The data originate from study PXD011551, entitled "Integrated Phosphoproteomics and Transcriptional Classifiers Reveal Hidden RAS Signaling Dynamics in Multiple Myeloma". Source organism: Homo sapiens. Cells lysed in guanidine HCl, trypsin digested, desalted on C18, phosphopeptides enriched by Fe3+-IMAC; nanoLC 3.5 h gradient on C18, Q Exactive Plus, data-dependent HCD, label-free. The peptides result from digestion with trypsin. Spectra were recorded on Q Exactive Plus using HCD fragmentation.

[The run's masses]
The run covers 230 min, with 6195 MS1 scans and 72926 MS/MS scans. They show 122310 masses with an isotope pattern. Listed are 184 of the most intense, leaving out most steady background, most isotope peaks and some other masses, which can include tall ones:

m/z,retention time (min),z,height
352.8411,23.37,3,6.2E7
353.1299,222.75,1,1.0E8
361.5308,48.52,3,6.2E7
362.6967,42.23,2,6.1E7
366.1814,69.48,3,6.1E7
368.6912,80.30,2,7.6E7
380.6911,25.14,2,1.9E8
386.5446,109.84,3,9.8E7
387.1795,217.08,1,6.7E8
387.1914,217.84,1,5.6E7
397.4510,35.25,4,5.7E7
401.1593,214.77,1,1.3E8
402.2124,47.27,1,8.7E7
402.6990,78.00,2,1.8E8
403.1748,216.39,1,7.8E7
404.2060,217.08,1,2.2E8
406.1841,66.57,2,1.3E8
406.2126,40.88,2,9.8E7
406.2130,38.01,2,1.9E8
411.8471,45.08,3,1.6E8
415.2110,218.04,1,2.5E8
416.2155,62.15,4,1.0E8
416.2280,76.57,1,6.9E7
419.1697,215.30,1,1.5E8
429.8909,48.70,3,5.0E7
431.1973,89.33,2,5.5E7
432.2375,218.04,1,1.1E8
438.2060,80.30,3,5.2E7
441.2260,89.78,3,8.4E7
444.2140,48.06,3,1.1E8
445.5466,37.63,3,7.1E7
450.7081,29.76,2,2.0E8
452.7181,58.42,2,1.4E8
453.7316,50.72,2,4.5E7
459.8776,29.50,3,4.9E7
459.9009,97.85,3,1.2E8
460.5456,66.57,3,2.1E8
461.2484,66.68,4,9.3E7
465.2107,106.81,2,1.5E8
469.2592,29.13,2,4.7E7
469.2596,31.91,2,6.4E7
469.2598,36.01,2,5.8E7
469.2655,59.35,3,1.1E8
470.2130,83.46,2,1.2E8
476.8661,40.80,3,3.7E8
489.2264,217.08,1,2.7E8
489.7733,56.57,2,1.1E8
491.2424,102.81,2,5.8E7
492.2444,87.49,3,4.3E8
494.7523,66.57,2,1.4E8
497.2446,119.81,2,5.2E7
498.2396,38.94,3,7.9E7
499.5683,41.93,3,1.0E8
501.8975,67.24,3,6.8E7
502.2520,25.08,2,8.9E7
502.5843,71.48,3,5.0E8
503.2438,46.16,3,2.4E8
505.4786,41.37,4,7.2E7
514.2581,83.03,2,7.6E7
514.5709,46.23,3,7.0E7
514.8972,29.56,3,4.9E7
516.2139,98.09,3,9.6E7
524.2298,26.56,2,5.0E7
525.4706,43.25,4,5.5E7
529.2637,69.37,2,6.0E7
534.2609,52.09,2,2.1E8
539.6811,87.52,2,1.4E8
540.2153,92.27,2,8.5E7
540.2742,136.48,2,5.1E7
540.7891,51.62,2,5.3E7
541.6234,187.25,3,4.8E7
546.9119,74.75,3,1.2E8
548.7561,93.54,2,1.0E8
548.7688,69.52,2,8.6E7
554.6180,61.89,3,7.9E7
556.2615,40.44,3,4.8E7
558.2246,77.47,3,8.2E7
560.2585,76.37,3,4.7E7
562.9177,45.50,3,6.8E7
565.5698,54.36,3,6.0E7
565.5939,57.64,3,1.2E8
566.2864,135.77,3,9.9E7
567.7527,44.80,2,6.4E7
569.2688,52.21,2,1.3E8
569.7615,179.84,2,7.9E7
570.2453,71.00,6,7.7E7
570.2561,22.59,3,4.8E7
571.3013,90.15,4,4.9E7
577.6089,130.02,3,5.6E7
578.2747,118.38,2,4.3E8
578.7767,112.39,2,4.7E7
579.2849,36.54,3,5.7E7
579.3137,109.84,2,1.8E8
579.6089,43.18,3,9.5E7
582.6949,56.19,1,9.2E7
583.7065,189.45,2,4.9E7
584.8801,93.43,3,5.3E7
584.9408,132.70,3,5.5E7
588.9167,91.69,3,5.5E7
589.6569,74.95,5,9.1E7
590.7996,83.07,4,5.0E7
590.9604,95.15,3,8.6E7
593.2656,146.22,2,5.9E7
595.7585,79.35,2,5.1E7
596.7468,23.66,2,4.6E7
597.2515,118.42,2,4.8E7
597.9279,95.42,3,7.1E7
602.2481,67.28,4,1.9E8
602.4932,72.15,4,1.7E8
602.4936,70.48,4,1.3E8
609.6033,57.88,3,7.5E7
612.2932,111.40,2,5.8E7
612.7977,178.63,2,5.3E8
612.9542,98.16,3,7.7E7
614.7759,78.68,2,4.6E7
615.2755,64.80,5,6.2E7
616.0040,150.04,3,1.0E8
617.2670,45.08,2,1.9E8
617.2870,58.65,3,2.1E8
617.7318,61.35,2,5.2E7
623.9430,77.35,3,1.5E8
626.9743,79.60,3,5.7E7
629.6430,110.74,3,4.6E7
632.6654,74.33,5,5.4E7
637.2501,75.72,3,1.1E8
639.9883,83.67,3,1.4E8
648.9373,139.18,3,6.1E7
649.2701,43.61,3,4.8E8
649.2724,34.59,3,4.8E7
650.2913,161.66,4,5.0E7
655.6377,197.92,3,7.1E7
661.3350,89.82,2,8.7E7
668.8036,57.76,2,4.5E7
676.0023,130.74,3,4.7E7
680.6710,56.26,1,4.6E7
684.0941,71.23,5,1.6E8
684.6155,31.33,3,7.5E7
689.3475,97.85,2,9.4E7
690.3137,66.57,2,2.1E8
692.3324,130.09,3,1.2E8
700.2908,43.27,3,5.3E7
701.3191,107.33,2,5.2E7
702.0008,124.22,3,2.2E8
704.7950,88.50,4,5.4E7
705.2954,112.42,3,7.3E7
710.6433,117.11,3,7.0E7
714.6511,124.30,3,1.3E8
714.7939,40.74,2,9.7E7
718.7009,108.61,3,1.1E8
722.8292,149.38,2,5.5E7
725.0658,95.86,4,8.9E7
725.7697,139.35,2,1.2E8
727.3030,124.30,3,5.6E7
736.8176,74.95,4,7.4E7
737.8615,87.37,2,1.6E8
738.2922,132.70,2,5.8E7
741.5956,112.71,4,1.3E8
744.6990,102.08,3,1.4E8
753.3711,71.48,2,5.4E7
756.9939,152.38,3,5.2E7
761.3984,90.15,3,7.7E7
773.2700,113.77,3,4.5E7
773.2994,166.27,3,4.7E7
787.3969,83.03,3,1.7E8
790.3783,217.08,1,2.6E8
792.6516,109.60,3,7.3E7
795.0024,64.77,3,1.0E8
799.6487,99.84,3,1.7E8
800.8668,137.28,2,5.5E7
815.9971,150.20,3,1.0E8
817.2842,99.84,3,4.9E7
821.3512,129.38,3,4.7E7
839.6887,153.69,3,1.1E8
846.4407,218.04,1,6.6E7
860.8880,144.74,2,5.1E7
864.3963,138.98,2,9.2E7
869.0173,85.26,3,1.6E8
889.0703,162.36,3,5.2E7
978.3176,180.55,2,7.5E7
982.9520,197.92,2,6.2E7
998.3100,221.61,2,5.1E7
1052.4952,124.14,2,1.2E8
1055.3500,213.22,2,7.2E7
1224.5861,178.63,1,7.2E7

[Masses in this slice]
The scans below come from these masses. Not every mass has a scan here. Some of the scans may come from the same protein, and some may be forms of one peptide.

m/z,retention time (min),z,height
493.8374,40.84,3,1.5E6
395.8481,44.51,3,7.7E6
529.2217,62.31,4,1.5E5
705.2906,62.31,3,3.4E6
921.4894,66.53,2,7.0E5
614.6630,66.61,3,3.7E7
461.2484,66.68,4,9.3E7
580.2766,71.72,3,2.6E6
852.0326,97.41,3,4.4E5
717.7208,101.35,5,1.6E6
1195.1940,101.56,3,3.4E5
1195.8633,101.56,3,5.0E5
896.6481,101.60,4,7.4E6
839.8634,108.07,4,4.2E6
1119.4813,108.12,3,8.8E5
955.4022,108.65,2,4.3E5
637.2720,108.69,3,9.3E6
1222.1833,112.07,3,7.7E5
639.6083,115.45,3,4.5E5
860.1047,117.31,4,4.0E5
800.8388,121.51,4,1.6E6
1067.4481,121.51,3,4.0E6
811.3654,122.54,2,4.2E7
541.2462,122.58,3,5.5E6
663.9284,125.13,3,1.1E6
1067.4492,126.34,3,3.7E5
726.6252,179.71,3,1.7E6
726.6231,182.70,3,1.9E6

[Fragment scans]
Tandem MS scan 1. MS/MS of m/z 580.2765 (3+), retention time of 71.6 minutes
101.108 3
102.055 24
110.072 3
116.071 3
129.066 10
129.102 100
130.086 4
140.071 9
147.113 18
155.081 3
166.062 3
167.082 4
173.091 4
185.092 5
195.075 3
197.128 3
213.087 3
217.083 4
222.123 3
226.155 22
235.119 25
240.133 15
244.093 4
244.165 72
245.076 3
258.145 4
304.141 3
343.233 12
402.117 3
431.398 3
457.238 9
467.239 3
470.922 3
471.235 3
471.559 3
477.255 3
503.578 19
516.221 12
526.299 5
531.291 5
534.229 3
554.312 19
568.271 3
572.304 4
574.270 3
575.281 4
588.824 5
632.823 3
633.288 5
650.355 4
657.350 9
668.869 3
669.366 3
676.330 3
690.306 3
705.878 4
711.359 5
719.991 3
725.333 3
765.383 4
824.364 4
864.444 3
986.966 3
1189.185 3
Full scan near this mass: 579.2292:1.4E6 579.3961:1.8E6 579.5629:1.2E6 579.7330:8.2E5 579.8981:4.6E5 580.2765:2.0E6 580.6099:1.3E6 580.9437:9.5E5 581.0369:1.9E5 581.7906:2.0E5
Proposed peptide: ETPHS[Phospho]PPGGVKGGDVPK (99%)
From: CapZ-interacting protein (RCSD1, Q6JBY9)
Fragment assignments:
101.108: imm K
102.055: a1
110.072: imm H
129.102: y1-H2O
130.086: y1-NH3
147.113: y1
213.087: b2-H2O
226.155: y2-H2O
244.165: y2
258.145: y5++
343.233: y3
402.117: int PHS[Phospho]
503.578: y15+++
534.229: b5-H3PO4
554.312: y12++
572.304: y6
574.270: parent-H2O+++
588.824: y13-H3PO4++
657.350: y14-H3PO4++
705.878: y15-H3PO4++

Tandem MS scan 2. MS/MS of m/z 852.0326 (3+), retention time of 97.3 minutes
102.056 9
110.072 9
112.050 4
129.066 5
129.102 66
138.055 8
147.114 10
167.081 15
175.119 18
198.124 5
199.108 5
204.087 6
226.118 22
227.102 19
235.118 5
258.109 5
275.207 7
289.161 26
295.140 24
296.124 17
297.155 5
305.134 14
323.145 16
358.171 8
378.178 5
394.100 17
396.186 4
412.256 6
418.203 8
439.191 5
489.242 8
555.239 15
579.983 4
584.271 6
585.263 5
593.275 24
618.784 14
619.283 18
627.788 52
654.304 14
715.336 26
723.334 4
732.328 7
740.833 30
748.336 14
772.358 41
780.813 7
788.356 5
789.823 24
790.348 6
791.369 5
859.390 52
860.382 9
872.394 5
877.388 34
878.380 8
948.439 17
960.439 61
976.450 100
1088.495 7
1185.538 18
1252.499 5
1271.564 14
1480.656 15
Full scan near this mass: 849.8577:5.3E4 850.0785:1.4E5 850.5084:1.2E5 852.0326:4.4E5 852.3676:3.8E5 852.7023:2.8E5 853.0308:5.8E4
Proposed peptide: GQHPAQEEVPES[Phospho]PQTSGPEAENR (99%)
From: CapZ-interacting protein (RCSD1, Q6JBY9)
Fragment assignments:
102.056: imm E
110.072: imm H
175.119: y1
198.124: int PQ-CO
199.108: int PE-CO
226.118: int PQ
227.102: int PE
235.118: int HP
258.109: int QE
289.161: y2
297.155: int PAQ
305.134: b3-H2O
323.145: b3
358.171: y6++
394.100: int PES[Phospho]
418.203: y3
439.191: b8++
489.242: y4
555.239: int PAQEE
584.271: y11-H2O++
593.275: y11++
627.788: y12-H3PO4++
654.304: int PAQEEV
715.336: y6
740.833: y14-H3PO4++
748.336: b7
772.358: y7
780.813: y14-H2O++
789.823: y14++
859.390: y8
877.388: b8
960.439: y9
976.450: b9
1088.495: y10
1185.538: y11
1271.564: b12-H3PO4
1480.656: y14-H3PO4

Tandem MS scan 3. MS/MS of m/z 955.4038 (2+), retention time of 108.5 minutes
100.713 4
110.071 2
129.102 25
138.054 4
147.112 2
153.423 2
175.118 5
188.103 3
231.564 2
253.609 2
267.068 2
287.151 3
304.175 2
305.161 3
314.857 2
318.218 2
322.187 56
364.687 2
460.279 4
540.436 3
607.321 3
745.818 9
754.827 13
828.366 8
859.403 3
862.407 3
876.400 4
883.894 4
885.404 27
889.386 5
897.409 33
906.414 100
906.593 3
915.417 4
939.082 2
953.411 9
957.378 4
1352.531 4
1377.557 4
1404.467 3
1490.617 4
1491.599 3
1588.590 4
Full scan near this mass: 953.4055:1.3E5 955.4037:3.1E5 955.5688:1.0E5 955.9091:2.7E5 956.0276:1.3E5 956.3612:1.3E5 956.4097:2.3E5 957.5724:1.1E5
Proposed peptide: FRRS[Phospho]QSDC[Carbamidomethyl]GELGDFR (50%) / FRRSQS[Phospho]DC[Carbamidomethyl]GELGDFR (40%)
The fragments leave the site open.
From: CapZ-interacting protein (RCSD1, Q6JBY9)
Fragment assignments for the leading candidate:
175.118: y1
287.151: b2-NH3
304.175: b2
305.161: y2-NH3
322.187: y2
460.279: b3
607.321: y5
745.818: b13-H3PO4++
754.827: y13-H3PO4++
859.403: b7-H3PO4
906.414: parent-H3PO4++
953.411: y8
957.378: b7
1352.531: y12-H3PO4
1490.617: b13-H3PO4
1588.590: b13

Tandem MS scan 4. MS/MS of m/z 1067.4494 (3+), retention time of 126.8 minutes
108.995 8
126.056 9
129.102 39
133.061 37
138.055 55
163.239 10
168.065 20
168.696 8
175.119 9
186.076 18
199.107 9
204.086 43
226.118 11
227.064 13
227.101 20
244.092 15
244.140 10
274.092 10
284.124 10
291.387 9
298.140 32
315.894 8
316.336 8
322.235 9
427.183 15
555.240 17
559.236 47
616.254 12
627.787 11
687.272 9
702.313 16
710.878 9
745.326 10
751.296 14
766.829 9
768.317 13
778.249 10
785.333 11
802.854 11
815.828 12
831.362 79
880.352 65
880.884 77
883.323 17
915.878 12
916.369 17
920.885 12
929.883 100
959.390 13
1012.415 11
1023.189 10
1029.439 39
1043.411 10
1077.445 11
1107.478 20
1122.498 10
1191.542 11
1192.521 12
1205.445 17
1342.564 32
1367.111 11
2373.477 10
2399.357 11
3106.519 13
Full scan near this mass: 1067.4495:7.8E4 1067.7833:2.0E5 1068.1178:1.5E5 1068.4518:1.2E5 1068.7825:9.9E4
Proposed peptide: RSS[Phospho]EEVDGQHPAQEEVPESPQTSGPEAEN (75%) / RS[Phospho]SEEVDGQHPAQEEVPESPQTSGPEAEN (15%)
The fragments leave the site open.
From: CapZ-interacting protein (RCSD1, Q6JBY9)
Fragment assignments for the leading candidate:
133.061: y1
199.107: int PE-CO
226.118: int PQ
227.101: int PE
244.092: y2-H2O
244.140: b2
284.124: int GPE
298.140: int PEA
427.183: int PEAE
555.240: int PAQEE
559.236: y5
616.254: y6
687.272: b12++
702.313: b13-H3PO4++
751.296: b13++
766.829: b14-H3PO4++
785.333: b7-H3PO4
815.828: b14++
831.362: b15-H3PO4++
880.352: b15++
880.884: b16-H3PO4++
883.323: b7
920.885: b16-H2O++
929.883: b16++
1012.415: y10-NH3
1029.439: y10
1077.445: b19-H2O++
1107.478: b10-H3PO4
1122.498: y21-NH3++
1205.445: b10
1342.564: y13

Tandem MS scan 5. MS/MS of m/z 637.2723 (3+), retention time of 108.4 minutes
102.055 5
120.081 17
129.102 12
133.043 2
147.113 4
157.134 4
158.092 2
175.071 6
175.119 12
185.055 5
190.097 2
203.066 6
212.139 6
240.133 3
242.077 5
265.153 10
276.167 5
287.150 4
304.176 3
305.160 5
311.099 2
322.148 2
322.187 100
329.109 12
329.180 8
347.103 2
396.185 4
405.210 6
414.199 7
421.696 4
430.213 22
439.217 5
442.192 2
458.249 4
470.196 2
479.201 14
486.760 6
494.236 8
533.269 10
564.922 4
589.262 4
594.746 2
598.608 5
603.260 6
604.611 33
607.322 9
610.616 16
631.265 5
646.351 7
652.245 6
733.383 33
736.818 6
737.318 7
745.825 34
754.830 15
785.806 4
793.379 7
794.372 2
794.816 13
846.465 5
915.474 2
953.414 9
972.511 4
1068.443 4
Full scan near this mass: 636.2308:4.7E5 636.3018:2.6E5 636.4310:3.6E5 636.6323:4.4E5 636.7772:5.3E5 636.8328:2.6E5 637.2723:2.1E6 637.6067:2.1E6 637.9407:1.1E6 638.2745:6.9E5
Proposed peptide: FRRS[Phospho]QSDC[Carbamidomethyl]GELGDFR (90%) / FRRSQS[Phospho]DC[Carbamidomethyl]GELGDFR (5%)
The fragments leave the site open.
From: CapZ-interacting protein (RCSD1, Q6JBY9)
Fragment assignments for the leading candidate:
102.055: imm E
120.081: imm F
133.043: imm C(cam)
158.092: y1-NH3
175.071: int SD-CO
175.119: y1
185.055: int SD-H2O
203.066: int SD
265.153: b4-H3PO4++
287.150: b2-NH3
304.176: b2
305.160: y2-NH3
322.187: y2
329.180: b5-H3PO4++
347.103: int C[Carbamidomethyl]GE
430.213: b7-H3PO4++
470.196: b7-H2O++
479.201: b7++
494.236: y4
603.260: b10-H3PO4++
604.611: parent-H3PO4+++
607.322: y5
631.265: parent-H2O+++
652.245: b10++
737.318: b5-H2O
745.825: b13-H3PO4++
754.830: y13-H3PO4++
785.806: b13-H2O++
793.379: y7
794.816: b13++
953.414: y8
1068.443: y9

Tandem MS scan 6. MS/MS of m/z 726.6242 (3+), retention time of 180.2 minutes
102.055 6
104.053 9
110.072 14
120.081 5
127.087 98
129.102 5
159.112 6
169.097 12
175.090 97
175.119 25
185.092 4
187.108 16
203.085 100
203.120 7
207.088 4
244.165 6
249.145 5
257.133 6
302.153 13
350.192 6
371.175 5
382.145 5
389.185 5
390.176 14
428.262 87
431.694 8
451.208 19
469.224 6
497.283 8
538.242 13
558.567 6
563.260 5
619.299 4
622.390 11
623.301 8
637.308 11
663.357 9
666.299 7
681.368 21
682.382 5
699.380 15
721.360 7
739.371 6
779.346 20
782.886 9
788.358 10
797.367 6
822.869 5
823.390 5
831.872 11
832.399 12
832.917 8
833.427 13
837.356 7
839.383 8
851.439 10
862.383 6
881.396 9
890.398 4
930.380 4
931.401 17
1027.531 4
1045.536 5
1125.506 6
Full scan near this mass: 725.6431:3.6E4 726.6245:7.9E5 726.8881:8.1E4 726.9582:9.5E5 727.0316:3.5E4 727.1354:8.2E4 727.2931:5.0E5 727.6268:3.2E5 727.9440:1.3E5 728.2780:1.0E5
Proposed peptide: AMVSPFHS[Phospho]PPST[Phospho]PSS[Phospho]PGVR (70%) / AMVSPFHSPPS[Phospho]T[Phospho]PSS[Phospho]PGVR (10%) / AMVS[Phospho]PFHSPPST[Phospho]PSS[Phospho]PGVR (5%)
The fragments leave the site open.
From: CapZ-interacting protein (RCSD1, Q6JBY9)
Fragment assignments for the leading candidate:
104.053: imm M
110.072: imm H
120.081: imm F
159.112: int VS-CO
169.097: int VS-H2O
175.090: a2
175.119: y1
185.092: int SP
187.108: int VS
203.085: b2
249.145: y5-H3PO4++
302.153: b3
371.175: b4-H2O
389.185: b4
390.176: y7++
428.262: y4
431.694: y8-H3PO4++
497.283: y5-H3PO4
681.368: y7-H3PO4
779.346: y7
839.383: b8-H3PO4
862.383: y8-H3PO4

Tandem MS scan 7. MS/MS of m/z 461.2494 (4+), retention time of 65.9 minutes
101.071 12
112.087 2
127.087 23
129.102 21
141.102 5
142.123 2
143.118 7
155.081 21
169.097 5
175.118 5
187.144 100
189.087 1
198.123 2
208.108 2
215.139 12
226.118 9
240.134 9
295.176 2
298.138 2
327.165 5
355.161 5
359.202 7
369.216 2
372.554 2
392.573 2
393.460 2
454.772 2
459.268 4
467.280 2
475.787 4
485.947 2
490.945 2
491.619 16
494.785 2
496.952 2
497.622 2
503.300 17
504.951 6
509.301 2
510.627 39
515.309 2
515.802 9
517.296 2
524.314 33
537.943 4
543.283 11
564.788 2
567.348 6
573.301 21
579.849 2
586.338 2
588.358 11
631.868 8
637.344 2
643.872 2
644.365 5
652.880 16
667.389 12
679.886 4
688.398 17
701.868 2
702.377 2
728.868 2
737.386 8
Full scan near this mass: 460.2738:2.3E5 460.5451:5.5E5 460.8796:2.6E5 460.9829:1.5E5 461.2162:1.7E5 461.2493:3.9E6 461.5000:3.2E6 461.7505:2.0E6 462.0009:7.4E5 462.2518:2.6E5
Proposed peptide: TLGPAEKPPLRRS[Phospho]PSR (95%)
From: CapZ-interacting protein (RCSD1, Q6JBY9)
Fragment assignments:
112.087: imm R-NH3
127.087: int GP-CO
141.102: int PA-CO
155.081: int GP
169.097: int PA
175.118: y1
187.144: a2
215.139: b2
226.118: int GPA
298.138: int PAE
355.161: int GPAE
359.202: y3
369.216: b4
393.460: y13++++
475.787: y8-H3PO4++
524.314: y9-H3PO4++
543.283: y14+++
564.788: y9-NH3++
573.301: y9++
588.358: y10-H3PO4++
637.344: y10++
652.880: y11-H3PO4++
688.398: y12-H3PO4++
701.868: y11++
728.868: y12-NH3++
737.386: y12++

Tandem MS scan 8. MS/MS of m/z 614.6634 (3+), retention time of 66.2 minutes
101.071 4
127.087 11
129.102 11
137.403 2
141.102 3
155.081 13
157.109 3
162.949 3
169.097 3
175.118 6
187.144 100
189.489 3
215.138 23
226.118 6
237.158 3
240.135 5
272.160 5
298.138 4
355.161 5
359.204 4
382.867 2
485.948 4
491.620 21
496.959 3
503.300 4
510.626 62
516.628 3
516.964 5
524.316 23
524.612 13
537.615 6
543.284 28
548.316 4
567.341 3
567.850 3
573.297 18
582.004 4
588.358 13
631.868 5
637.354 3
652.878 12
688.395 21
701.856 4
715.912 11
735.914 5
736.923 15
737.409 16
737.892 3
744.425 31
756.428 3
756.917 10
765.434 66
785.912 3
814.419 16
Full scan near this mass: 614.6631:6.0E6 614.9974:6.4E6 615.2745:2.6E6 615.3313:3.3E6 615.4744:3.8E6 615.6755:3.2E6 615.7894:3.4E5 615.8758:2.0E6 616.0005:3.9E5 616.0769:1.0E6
Same neutral mass as scan 7, in a different charge state and at about the same time. The peaks in common include that scan's b2, y1, y3, y9++, y10++, y11++ and y14+++.
Proposed peptide: TLGPAEKPPLRRS[Phospho]PSR (95%)
From: CapZ-interacting protein (RCSD1, Q6JBY9)
Fragment assignments:
127.087: int GP-CO
141.102: int PA-CO
155.081: int GP
157.109: y1-H2O
169.097: int PA
175.118: y1
187.144: a2
215.138: b2
226.118: int GPA
272.160: b3
298.138: int PAE
355.161: int GPAE
359.204: y3
524.316: y9-H3PO4++
543.284: y14+++
573.297: y9++
582.004: parent-H3PO4+++
588.358: y10-H3PO4++
637.354: y10++
652.878: y11-H3PO4++
688.395: y12-H3PO4++
701.856: y11++
736.923: y13-H3PO4++
765.434: y14-H3PO4++
785.912: y13++
814.419: y14++

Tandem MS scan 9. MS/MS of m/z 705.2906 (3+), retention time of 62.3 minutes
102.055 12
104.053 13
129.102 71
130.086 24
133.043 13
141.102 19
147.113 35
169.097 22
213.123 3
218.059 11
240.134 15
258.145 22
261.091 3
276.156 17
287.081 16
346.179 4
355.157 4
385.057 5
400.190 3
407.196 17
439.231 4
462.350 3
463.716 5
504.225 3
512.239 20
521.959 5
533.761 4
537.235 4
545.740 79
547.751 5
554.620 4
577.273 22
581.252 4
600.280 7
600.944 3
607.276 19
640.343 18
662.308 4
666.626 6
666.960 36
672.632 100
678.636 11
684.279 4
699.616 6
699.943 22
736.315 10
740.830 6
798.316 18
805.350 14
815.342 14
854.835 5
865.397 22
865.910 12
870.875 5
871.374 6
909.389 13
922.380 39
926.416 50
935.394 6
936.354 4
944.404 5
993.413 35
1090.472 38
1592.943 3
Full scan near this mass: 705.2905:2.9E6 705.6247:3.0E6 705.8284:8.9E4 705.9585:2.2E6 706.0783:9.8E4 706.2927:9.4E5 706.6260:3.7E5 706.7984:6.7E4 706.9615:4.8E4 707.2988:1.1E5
Proposed peptide: C[Carbamidomethyl]GS[Phospho]PREEKPAGEEAEMEK (99%)
From: CapZ-interacting protein (RCSD1, Q6JBY9)
Fragment assignments:
102.055: imm E
104.053: imm M
129.102: y1-H2O
130.086: y1-NH3
133.043: a1
141.102: int PA-CO
147.113: y1
169.097: int PA
218.059: b2
258.145: y2-H2O
261.091: int EM
276.156: y2
287.081: b3-H3PO4
385.057: b3
407.196: y3
463.716: b8-H3PO4++
512.239: b9-H3PO4++
545.740: y10++
547.751: b10-H3PO4++
577.273: y15+++
607.276: y5
640.343: int PREEK
672.632: parent-H3PO4+++
699.616: parent-NH3+++
736.315: y6
740.830: b14-H3PO4++
798.316: b7-H3PO4
805.350: b15-H3PO4++
865.397: y15++
870.875: b16-H3PO4++
871.374: b16-H3PO4++ iso1
922.380: y8
926.416: b8-H3PO4
935.394: b17-H3PO4++
993.413: y9
1090.472: y10

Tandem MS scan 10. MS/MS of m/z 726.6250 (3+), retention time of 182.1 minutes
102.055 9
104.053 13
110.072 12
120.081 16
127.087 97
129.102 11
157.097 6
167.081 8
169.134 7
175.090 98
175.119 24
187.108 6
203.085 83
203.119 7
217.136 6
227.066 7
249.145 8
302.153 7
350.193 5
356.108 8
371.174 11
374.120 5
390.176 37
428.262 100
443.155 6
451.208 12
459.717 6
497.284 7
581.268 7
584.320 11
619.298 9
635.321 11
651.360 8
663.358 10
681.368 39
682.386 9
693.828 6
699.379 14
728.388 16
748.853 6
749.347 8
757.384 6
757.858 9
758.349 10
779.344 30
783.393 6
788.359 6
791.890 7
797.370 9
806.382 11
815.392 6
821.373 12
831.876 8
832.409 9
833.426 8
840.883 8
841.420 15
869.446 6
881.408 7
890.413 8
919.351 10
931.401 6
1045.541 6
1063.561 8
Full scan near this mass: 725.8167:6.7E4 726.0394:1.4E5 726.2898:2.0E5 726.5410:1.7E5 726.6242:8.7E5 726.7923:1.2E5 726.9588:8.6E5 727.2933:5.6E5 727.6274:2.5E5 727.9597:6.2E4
Proposed peptide: AMVS[Phospho]PFHS[Phospho]PPSTPSS[Phospho]PGVR (95%)
From: CapZ-interacting protein (RCSD1, Q6JBY9)
Fragment assignments:
104.053: imm M
110.072: imm H
120.081: imm F
129.102: int GV-CO
157.097: int GV
175.090: a2
175.119: y1
203.085: b2
249.145: y5-H3PO4++
302.153: b3
371.174: b4-H3PO4
390.176: y7++
428.262: y4
497.284: y5-H3PO4
581.268: y11++
584.320: y6-H3PO4
681.368: y7-H3PO4
779.344: y7
869.446: y9-H3PO4
919.351: b8-H3PO4
1063.561: y11-H3PO4

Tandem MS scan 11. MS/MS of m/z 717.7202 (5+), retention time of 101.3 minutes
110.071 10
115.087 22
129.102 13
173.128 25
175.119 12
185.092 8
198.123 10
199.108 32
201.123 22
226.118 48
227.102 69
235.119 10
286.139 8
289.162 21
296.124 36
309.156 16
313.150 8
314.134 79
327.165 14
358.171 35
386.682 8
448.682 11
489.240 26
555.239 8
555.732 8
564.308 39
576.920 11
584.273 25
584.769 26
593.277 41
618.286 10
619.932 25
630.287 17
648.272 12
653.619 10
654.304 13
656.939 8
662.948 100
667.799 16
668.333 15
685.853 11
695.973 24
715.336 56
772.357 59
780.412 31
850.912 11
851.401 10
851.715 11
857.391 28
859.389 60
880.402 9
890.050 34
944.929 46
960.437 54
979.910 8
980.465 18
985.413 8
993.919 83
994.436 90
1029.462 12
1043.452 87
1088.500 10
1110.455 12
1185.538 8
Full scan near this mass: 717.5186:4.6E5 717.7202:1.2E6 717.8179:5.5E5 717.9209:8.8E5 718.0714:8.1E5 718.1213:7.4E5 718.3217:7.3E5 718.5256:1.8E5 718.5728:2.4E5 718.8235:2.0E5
Proposed peptide: ARRSS[Phospho]EEVDGQHPAQEEVPESPQTSGPEAENR with an M+1 precursor (50%) / ARRS[Phospho]SEEVDGQHPAQEEVPESPQTSGPEAENR with an M+1 precursor (45%)
The fragments leave the site open.
From: CapZ-interacting protein (RCSD1, Q6JBY9)
Fragment assignments for the leading candidate:
110.071: imm H
175.119: y1
185.092: int SP
198.123: int PQ-CO
199.108: int PE-CO
226.118: int PQ
227.102: int PE
235.119: int HP
289.162: y2
296.124: int PES-H2O
309.156: int PQT-H2O
313.150: int SPQ
314.134: int PES
327.165: int PQT
358.171: y6++
386.682: y7++
448.682: b7++
489.240: y4
555.239: int PAQEE
555.732: b9++
576.920: b15+++
584.273: y11-H2O++
584.769: y11-NH3++
593.277: y11++
618.286: y5
619.932: b16+++
648.272: b11++
654.304: int PAQEEV
662.948: b17+++
695.973: b18+++
715.336: y6
772.357: y7
859.389: y8
880.402: b16-H3PO4++
944.929: b17-H3PO4++
960.437: y9
985.413: b17-NH3++
993.919: b17++
1043.452: b18++
1088.500: y10
1110.455: b9
1185.538: y11

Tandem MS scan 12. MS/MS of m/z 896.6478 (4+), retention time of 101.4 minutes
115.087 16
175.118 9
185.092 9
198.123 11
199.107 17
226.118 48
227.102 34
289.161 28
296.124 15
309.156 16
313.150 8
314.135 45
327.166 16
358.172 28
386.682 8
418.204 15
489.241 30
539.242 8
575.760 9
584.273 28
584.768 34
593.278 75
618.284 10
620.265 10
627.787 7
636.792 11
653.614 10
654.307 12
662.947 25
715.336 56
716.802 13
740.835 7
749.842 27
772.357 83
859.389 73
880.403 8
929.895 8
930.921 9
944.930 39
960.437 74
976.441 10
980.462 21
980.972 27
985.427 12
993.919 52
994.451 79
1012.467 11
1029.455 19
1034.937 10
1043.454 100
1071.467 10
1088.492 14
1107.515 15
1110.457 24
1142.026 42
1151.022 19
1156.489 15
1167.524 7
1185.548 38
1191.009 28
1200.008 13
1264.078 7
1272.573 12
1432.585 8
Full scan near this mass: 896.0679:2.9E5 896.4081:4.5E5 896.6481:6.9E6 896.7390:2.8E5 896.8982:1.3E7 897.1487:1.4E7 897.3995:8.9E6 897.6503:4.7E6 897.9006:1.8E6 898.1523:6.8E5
Relative to scan 2, this peptide measures about 1029.49 Da heavier. Recurring here: that scan's y6, y6++, y7, y8, y9, y10, y11 and y11++.
Proposed peptide: ARRS[Phospho]SEEVDGQHPAQEEVPESPQTSGPEAENR (50%) / ARRSS[Phospho]EEVDGQHPAQEEVPESPQTSGPEAENR (45%)
The fragments leave the site open.
From: CapZ-interacting protein (RCSD1, Q6JBY9)
Fragment assignments for the leading candidate:
175.118: y1
185.092: int SP
198.123: int PQ-CO
199.107: int PE-CO
226.118: int PQ
227.102: int PE
289.161: y2
296.124: int PES-H2O
309.156: int PQT-H2O
313.150: int SPQ
314.135: int PES
327.166: int PQT
358.172: y6++
386.682: y7++
418.204: y3
489.241: y4
539.242: int PESPQ
584.273: y11-H2O++
584.768: y11-NH3++
593.278: y11++
618.284: y5
620.265: b5-H2O
627.787: y12-H2O++
636.792: y12++
654.307: int PAQEEV
662.947: b17+++
715.336: y6
716.802: b12++
740.835: y14-H2O++
749.842: y14++
772.357: y7
859.389: y8
880.403: b16-H3PO4++
944.930: b17-H3PO4++
960.437: y9
993.919: b17++
1034.937: b18-NH3++
1043.454: b18++
1071.467: y10-NH3
1088.492: y10
1107.515: b20-H3PO4++
1110.457: b9
1151.022: b21-H3PO4++
1156.489: b20++
1185.548: y11
1191.009: b21-H2O++
1200.008: b21++
1272.573: y12
1432.585: b12

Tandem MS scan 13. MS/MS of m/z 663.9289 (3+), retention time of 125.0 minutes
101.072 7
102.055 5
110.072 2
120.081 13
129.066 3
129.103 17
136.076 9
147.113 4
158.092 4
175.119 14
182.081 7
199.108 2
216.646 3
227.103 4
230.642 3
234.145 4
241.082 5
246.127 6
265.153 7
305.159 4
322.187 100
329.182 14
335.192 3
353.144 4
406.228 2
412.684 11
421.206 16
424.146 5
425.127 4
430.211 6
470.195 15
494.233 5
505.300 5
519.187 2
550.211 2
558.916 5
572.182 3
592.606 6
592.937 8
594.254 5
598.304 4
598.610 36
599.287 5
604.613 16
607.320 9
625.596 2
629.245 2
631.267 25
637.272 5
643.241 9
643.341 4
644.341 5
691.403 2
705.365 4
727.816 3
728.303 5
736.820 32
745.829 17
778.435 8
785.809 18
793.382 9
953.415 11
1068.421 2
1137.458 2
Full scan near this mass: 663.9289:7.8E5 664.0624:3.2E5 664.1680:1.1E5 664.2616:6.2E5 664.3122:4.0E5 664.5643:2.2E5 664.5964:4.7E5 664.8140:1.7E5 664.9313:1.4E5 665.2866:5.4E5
Against scan 5, the neutral mass is about 79.97 Da heavier. Recurring here: that scan's y1, y2, y4, y5, y7 and y8. Moved by the same mass, divided by the ion's charge: that scan's b7++ to 519.187.
Proposed peptide: FRRS[Phospho]QS[Phospho]DC[Carbamidomethyl]GELGDFR (99%)
From: CapZ-interacting protein (RCSD1, Q6JBY9)
Fragment assignments:
101.072: imm Q
102.055: imm E
120.081: imm F
158.092: y1-NH3
175.119: y1
230.642: b3++
265.153: b4-H3PO4++
305.159: y2-NH3
322.187: y2
329.182: b5-H3PO4++
412.684: b6-H3PO4++
470.195: b7-H3PO4++
494.233: y4
519.187: b7++
550.211: b8-H3PO4++
607.320: y5
631.267: parent-H3PO4+++
643.241: b10-H3PO4++
728.303: b12-H3PO4++
785.809: b13-H3PO4++
793.382: y7
953.415: y8
1137.458: y10-H3PO4

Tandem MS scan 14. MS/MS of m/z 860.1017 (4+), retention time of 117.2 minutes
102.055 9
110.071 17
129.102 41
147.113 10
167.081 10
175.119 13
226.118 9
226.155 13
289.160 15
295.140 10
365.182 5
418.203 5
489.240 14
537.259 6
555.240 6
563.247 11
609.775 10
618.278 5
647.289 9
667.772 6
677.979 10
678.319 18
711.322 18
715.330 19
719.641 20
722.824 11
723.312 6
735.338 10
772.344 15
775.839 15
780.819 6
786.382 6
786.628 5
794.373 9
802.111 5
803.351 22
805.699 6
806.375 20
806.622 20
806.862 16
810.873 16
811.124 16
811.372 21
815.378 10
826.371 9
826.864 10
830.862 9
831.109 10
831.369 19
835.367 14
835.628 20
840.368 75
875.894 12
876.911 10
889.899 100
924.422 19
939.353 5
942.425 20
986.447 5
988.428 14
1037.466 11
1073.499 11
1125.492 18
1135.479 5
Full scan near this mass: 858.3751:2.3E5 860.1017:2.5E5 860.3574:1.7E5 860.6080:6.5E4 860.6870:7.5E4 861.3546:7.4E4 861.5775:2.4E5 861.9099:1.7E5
Proposed peptide: RSSEEVDGQHPAQEEVPES[Phospho]PQTS[Phospho]GPEAENR with an M+1 precursor (90%)
From: CapZ-interacting protein (RCSD1, Q6JBY9)
Fragment assignments:
102.055: imm E
110.071: imm H
175.119: y1
226.118: int PQ
289.160: y2
418.203: y3
489.240: y4
555.240: int PAQEE
563.247: b10++
618.278: y5
647.289: b12++
667.772: y12-H3PO4++
711.322: b13++
715.330: y6
775.839: b14++
780.819: y14-H3PO4++
803.351: b7
831.369: b15-H2O++
835.367: parent-H3PO4++++
840.368: b15++
889.899: b16++
939.353: y8
942.425: y9-H3PO4
988.428: b9
1037.466: b19-H3PO4++
1125.492: b10

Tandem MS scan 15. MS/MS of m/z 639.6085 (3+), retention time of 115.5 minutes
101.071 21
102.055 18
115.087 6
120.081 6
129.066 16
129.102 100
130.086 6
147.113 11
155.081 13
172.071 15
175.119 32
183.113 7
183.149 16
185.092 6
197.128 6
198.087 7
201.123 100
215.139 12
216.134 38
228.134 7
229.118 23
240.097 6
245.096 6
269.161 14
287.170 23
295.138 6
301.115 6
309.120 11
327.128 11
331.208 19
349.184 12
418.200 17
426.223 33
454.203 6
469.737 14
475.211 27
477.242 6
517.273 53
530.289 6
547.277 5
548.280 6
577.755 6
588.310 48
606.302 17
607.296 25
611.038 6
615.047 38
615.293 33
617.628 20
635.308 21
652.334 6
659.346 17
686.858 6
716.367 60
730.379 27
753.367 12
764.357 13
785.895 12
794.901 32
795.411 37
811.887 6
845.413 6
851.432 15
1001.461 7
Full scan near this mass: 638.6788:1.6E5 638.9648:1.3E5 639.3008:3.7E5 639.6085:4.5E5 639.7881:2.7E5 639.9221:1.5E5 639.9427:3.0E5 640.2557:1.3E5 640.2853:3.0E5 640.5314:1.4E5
Proposed peptide: SKAPGS[Phospho]PLS[Phospho]SEGAAGEGVR (60%) / SKAPGS[Phospho]PLSS[Phospho]EGAAGEGVR (35%)
The fragments leave the site open.
From: CapZ-interacting protein (RCSD1, Q6JBY9)
Fragment assignments for the leading candidate:
102.055: imm E
175.119: y1
216.134: b2
269.161: b3-H2O
287.170: b3
331.208: y3
517.273: y5
588.310: y6
606.302: y13-H3PO4++
659.346: y7
716.367: y8
845.413: y9
1001.461: y11-H3PO4

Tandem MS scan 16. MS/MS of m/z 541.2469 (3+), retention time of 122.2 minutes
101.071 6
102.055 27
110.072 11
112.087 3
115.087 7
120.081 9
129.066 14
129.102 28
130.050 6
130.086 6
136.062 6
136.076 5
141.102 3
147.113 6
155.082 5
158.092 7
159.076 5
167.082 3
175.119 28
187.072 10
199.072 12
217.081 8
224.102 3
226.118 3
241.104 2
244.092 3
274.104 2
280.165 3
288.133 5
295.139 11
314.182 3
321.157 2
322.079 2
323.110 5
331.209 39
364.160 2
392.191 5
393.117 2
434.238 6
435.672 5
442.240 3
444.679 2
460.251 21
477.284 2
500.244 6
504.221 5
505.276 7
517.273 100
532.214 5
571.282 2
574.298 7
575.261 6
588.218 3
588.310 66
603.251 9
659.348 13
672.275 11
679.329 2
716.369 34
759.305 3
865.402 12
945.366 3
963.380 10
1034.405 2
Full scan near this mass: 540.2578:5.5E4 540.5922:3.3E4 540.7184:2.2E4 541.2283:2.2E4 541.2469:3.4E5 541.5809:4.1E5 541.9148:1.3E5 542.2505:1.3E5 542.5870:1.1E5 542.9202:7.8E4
Proposed peptide: APGS[Phospho]PLSSEGAAGEGVR (99%)
From: CapZ-interacting protein (RCSD1, Q6JBY9)
Fragment assignments:
101.071: int GA-CO
102.055: imm E
112.087: imm R-NH3
129.066: int GA
141.102: a2
155.082: int PG
158.092: y1-NH3
159.076: int EG-CO
175.119: y1
187.072: int EG
199.072: int SE-H2O
217.081: int SE
226.118: b3
244.092: int GEG
274.104: int SEG
295.139: b4-H3PO4
314.182: y3-NH3
322.079: int PGS[Phospho]
331.209: y3
392.191: b5-H3PO4
393.117: b4
442.240: y4-H2O
460.251: y4
500.244: y5-NH3
505.276: b6-H3PO4
517.273: y5
532.214: int PGS[Phospho]PL
571.282: y6-NH3
575.261: a6
588.310: y6
603.251: b6
659.348: y7
672.275: b7-H2O
716.369: y8
759.305: b8-H2O
865.402: b10-H3PO4
945.366: b10-H2O
963.380: b10

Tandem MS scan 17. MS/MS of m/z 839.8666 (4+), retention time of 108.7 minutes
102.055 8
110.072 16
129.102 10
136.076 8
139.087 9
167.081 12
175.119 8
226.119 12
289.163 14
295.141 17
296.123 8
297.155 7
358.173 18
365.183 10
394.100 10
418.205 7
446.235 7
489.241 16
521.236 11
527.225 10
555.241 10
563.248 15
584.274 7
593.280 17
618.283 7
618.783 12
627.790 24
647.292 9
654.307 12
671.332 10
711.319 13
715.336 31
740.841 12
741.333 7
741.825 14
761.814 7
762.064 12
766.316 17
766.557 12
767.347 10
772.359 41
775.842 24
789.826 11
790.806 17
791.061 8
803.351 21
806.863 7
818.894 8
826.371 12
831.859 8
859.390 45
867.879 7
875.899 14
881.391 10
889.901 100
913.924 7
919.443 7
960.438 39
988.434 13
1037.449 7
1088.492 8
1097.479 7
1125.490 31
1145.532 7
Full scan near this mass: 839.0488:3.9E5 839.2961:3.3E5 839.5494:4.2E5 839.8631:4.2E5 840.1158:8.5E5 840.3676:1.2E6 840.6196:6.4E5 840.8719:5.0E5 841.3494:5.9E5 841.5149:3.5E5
Against scan 2, this peptide measures about 802.36 Da heavier. Recurring here: scan 2's y6, y6++, y7, y8, y9, y10, y11++ and y14++. Moved by the same mass: scan 2's b3 to 1125.490 (b10 here).
Proposed peptide: RSSEEVDGQHPAQEEVPES[Phospho]PQTSGPEAENR (99%)
From: CapZ-interacting protein (RCSD1, Q6JBY9)
Fragment assignments:
102.055: imm E
110.072: imm H
175.119: y1
226.119: int PQ
289.163: y2
297.155: int PAQ
358.173: y6++
394.100: int PES[Phospho]
418.205: y3
489.241: y4
555.241: int PAQEE
563.248: b10++
584.274: y11-H2O++
593.280: y11++
618.283: y5
627.790: y12-H3PO4++
647.292: b12++
654.307: int PAQEEV
711.319: b13++
715.336: y6
740.841: y14-H3PO4++
772.359: y7
775.842: b14++
789.826: y14++
803.351: b7
831.859: b15-NH3++
859.390: y8
881.391: b16-NH3++
889.901: b16++
960.438: y9
988.434: b9
1037.449: b19-H3PO4++
1088.492: y10
1125.490: b10

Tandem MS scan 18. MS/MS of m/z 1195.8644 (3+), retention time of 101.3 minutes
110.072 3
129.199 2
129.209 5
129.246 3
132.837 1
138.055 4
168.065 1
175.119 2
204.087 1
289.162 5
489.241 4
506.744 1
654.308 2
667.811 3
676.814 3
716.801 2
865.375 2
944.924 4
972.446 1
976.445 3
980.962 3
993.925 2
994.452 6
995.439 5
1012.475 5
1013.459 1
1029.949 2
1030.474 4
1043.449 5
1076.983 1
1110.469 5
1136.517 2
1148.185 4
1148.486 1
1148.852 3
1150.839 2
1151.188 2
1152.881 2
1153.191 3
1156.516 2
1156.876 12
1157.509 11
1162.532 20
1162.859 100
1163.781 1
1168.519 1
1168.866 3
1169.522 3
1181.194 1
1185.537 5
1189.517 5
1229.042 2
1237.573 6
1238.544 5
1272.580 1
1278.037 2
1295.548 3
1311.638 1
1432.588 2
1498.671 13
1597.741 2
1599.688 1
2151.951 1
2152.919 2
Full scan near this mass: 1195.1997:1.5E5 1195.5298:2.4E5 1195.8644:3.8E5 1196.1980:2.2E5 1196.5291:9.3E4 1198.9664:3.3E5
Proposed peptide: ARRSS[Phospho]EEVDGQHPAQEEVPESPQTSGPEAENR with an M+2 precursor (45%) / ARRS[Phospho]SEEVDGQHPAQEEVPESPQTSGPEAENR with an M+2 precursor (45%)
The fragments leave the site open.
From: CapZ-interacting protein (RCSD1, Q6JBY9)
Fragment assignments for the leading candidate:
110.072: imm H
175.119: y1
289.162: y2
489.241: y4
506.744: b9-H3PO4++
654.308: int PAQEEV
667.811: b12-H3PO4++
716.801: b12++
944.924: b17-H3PO4++
993.925: b17++
994.452: b18-H3PO4++
995.439: b8
1012.475: b9-H3PO4
1043.449: b18++
1110.469: b9
1136.517: y21-NH3++
1156.516: b20++
1162.532: parent-H3PO4+++
1162.859: parent-H3PO4+++ iso1
1168.519: y11-NH3
1169.522: y11-NH3 iso1
1185.537: y11
1189.517: parent-NH3+++
1229.042: y23-NH3++
1237.573: y23++
1272.580: y12
1295.548: b11
1432.588: b12
1498.671: y14
1597.741: y15
2151.951: y20

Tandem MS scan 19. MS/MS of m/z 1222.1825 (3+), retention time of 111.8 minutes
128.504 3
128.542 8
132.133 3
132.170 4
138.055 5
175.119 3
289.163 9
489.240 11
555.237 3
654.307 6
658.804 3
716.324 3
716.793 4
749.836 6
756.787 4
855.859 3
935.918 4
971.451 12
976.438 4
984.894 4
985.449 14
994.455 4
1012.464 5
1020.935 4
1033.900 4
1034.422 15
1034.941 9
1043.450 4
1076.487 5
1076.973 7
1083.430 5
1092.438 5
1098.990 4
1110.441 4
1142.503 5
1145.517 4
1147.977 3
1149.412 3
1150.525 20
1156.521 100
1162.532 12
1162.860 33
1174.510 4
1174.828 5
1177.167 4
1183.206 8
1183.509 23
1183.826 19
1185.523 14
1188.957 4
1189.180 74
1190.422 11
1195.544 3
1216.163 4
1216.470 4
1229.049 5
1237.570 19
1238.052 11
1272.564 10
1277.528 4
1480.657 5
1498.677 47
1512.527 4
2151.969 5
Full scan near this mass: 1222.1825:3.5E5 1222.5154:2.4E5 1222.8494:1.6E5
Proposed peptide: ARRS[Phospho]S[Phospho]EEVDGQHPAQEEVPESPQTSGPEAENR with an M+1 precursor (90%)
From: CapZ-interacting protein (RCSD1, Q6JBY9)
Fragment assignments:
175.119: y1
289.163: y2
489.240: y4
555.237: int PAQEE
654.307: int PAQEEV
749.836: y14++
756.787: b12++
855.859: b15-H3PO4++
984.894: b17-H3PO4++
1033.900: b17++
1076.487: y20++
1083.430: b18++
1092.438: b9-H3PO4
1189.180: parent-H3PO4+++
1190.422: b9
1216.163: parent-NH3+++
1229.049: y23-NH3++
1237.570: y23++
1272.564: y12
1277.528: b11-H3PO4
1480.657: y14-H2O
1498.677: y14
2151.969: y20

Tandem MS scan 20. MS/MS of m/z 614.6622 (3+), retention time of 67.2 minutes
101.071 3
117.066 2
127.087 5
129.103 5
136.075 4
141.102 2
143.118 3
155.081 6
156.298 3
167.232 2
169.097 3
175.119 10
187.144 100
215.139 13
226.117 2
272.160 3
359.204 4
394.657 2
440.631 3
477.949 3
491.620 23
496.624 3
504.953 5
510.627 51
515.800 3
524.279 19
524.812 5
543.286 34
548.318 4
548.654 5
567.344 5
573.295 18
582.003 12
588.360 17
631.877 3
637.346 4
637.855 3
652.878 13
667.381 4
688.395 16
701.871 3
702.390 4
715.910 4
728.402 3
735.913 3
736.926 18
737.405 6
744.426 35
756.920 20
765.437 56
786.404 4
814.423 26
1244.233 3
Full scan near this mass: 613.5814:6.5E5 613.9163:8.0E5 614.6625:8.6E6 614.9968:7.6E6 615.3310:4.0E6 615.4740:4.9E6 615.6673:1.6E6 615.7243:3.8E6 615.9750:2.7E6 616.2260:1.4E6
Same precursor as scan 8. Recurring here: scan 8's b3, y1, y3, y9++, y10++, y11++, y14++ and y14+++.
Proposed peptide: TLGPAEKPPLRRS[Phospho]PSR (95%)
From: CapZ-interacting protein (RCSD1, Q6JBY9)
Fragment assignments:
127.087: int GP-CO
141.102: int PA-CO
155.081: int GP
169.097: int PA
175.119: y1
187.144: a2
215.139: b2
226.117: int GPA
272.160: b3
359.204: y3
524.279: y13+++
543.286: y14+++
573.295: y9++
582.003: parent-H3PO4+++
588.360: y10-H3PO4++
637.346: y10++
652.878: y11-H3PO4++
688.395: y12-H3PO4++
701.871: y11++
736.926: y13-H3PO4++
765.437: y14-H3PO4++
814.423: y14++

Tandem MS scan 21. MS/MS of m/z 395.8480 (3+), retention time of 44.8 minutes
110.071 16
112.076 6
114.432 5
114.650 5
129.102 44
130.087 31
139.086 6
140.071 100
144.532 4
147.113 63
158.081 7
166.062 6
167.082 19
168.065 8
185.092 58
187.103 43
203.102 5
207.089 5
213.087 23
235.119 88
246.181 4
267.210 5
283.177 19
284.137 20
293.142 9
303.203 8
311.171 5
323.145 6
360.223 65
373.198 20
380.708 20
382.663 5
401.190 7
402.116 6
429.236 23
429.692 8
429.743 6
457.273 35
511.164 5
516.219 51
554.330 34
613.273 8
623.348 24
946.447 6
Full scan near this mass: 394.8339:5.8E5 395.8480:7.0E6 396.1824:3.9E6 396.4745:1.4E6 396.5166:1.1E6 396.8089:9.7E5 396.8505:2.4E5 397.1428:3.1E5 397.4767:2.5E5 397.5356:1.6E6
Proposed peptide: ETPHS[Phospho]PPGGVK (99%)
From: CapZ-interacting protein (RCSD1, Q6JBY9)
Fragment assignments:
110.071: imm H
129.102: y1-H2O
130.087: y1-NH3
147.113: y1
203.102: a2
213.087: b2-H2O
246.181: y2
303.203: y3
311.171: int PGGV
360.223: y4
380.708: y8-H3PO4++
402.116: int PHS[Phospho]
429.236: y9-H3PO4++
429.692: y8++
457.273: y5
554.330: y6
623.348: y7-H3PO4

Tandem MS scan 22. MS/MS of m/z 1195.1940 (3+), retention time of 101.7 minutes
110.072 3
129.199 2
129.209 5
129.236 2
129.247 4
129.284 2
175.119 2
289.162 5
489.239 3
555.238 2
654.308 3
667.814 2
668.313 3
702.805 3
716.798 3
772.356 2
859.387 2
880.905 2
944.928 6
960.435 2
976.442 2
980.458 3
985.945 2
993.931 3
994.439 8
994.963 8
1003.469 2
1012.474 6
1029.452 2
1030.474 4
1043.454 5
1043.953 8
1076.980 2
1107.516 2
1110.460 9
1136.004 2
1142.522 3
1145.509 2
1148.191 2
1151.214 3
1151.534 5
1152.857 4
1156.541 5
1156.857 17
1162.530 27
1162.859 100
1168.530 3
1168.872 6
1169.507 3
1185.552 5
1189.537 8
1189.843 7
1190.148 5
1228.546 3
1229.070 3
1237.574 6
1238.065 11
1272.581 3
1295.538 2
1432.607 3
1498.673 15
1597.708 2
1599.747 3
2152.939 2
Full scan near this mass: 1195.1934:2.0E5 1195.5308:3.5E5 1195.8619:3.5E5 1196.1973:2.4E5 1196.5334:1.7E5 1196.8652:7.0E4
Proposed peptide: ARRS[Phospho]SEEVDGQHPAQEEVPESPQTSGPEAENR (45%) / ARRSS[Phospho]EEVDGQHPAQEEVPESPQTSGPEAENR (45%)
The fragments leave the site open.
From: CapZ-interacting protein (RCSD1, Q6JBY9)
Fragment assignments for the leading candidate:
110.072: imm H
175.119: y1
289.162: y2
489.239: y4
555.238: int PAQEE
654.308: int PAQEEV
667.814: b12-H3PO4++
668.313: b12-H3PO4++ iso1
716.798: b12++
772.356: y7
859.387: y8
944.928: b17-H3PO4++
960.435: y9
993.931: b17++
1012.474: b9-H3PO4
1043.454: b18++
1043.953: b18++ iso1
1107.516: b20-H3PO4++
1110.460: b9
1136.004: y21-H2O++
1162.530: parent-H3PO4+++
1162.859: parent-H3PO4+++ iso1
1168.530: y11-NH3
1185.552: y11
1189.537: parent-NH3+++
1228.546: y23-H2O++
1229.070: y23-NH3++
1237.574: y23++
1238.065: y23++ iso1
1272.581: y12
1295.538: b11
1432.607: b12
1498.673: y14

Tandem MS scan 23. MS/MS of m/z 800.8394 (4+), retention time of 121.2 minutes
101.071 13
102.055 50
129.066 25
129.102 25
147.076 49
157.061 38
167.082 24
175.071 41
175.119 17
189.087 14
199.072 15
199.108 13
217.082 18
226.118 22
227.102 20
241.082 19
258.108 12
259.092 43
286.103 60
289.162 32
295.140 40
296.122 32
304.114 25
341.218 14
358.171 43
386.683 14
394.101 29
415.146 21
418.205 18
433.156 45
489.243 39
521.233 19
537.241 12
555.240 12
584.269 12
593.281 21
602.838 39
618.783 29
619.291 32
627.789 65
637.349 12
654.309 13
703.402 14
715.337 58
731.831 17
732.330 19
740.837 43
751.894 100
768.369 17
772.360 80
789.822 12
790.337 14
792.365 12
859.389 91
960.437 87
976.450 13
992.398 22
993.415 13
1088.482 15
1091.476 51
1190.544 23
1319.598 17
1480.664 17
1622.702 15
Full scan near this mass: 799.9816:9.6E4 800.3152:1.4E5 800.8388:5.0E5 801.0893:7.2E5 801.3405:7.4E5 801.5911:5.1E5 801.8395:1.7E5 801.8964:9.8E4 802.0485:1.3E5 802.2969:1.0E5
Compared with scan 17, the neutral mass is about 156.11 Da lighter. Recurring here: scan 17's y4, y6, y6++, y7, y8, y9, y11++ and y14++.
Proposed peptide: SSEEVDGQHPAQEEVPES[Phospho]PQTSGPEAENR (99%)
From: CapZ-interacting protein (RCSD1, Q6JBY9)
Fragment assignments:
101.071: imm Q
102.055: imm E
147.076: a2
157.061: b2-H2O
175.071: b2
175.119: y1
189.087: int TS
199.072: int SE-H2O
199.108: int PE-CO
217.082: int SE
226.118: int PQ
227.102: int PE
241.082: int EE-H2O
258.108: int QE
259.092: int EE
286.103: b3-H2O
289.162: y2
304.114: b3
358.171: y6++
386.683: y7++
394.101: int PES[Phospho]
415.146: b4-H2O
418.205: y3
433.156: b4
489.243: y4
555.240: int PAQEE
584.269: y11-H2O++
593.281: y11++
627.789: y12-H3PO4++
654.309: int PAQEEV
715.337: y6
740.837: y14-H3PO4++
772.360: y7
789.822: y14++
790.337: y21+++
859.389: y8
960.437: y9
1480.664: y14-H3PO4
1622.702: b15

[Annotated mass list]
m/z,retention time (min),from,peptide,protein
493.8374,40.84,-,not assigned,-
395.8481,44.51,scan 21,ETPHS[Phospho]PPGGVK,RCSD1
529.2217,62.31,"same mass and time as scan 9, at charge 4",C[Carbamidomethyl]GS[Phospho]PREEKPAGEEAEMEK,RCSD1
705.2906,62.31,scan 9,C[Carbamidomethyl]GS[Phospho]PREEKPAGEEAEMEK,RCSD1
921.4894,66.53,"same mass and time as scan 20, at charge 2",TLGPAEKPPLRRS[Phospho]PSR,RCSD1
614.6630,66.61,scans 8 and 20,TLGPAEKPPLRRS[Phospho]PSR,RCSD1
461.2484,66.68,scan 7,TLGPAEKPPLRRS[Phospho]PSR,RCSD1
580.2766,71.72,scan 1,ETPHS[Phospho]PPGGVKGGDVPK,RCSD1
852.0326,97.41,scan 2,GQHPAQEEVPES[Phospho]PQTSGPEAENR,RCSD1
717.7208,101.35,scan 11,ARRSS[Phospho]EEVDGQHPAQEEVPESPQTSGPEAENR with an M+1 precursor (site uncertain),RCSD1
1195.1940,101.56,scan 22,ARRS[Phospho]SEEVDGQHPAQEEVPESPQTSGPEAENR (site uncertain),RCSD1
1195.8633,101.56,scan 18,ARRSS[Phospho]EEVDGQHPAQEEVPESPQTSGPEAENR with an M+2 precursor (site uncertain),RCSD1
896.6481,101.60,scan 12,ARRS[Phospho]SEEVDGQHPAQEEVPESPQTSGPEAENR (site uncertain),RCSD1
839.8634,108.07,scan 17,RSSEEVDGQHPAQEEVPES[Phospho]PQTSGPEAENR,RCSD1
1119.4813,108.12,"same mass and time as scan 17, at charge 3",RSSEEVDGQHPAQEEVPES[Phospho]PQTSGPEAENR,RCSD1
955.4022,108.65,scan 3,FRRS[Phospho]QSDC[Carbamidomethyl]GELGDFR (site uncertain),RCSD1
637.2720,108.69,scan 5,FRRS[Phospho]QSDC[Carbamidomethyl]GELGDFR (site uncertain),RCSD1
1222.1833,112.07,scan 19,ARRS[Phospho]S[Phospho]EEVDGQHPAQEEVPESPQTSGPEAENR with an M+1 precursor,RCSD1
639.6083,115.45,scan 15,SKAPGS[Phospho]PLS[Phospho]SEGAAGEGVR (site uncertain),RCSD1
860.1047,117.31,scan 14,RSSEEVDGQHPAQEEVPES[Phospho]PQTS[Phospho]GPEAENR with an M+1 precursor,RCSD1
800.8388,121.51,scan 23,SSEEVDGQHPAQEEVPES[Phospho]PQTSGPEAENR,RCSD1
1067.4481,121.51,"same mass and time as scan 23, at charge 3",SSEEVDGQHPAQEEVPES[Phospho]PQTSGPEAENR,RCSD1
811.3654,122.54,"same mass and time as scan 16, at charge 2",APGS[Phospho]PLSSEGAAGEGVR,RCSD1
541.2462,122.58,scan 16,APGS[Phospho]PLSSEGAAGEGVR,RCSD1
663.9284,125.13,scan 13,FRRS[Phospho]QS[Phospho]DC[Carbamidomethyl]GELGDFR,RCSD1
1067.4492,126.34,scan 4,RSS[Phospho]EEVDGQHPAQEEVPESPQTSGPEAEN (site uncertain),RCSD1
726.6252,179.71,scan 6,AMVSPFHS[Phospho]PPST[Phospho]PSS[Phospho]PGVR (site uncertain),RCSD1
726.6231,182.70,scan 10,AMVS[Phospho]PFHS[Phospho]PPSTPSS[Phospho]PGVR,RCSD1

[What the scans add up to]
- Scans 1, 2, 3, 4, 5, 6, 7, 8, 9, 10, 11, 12, 13, 14, 15, 16, 17, 18, 19, 20, 21, 22 and 23: 13 peptides of CapZ-interacting protein (RCSD1, Q6JBY9). These scans cover residues 113-131, 174-188, 211-245, 264-313 and 347-363 of its 416 residues.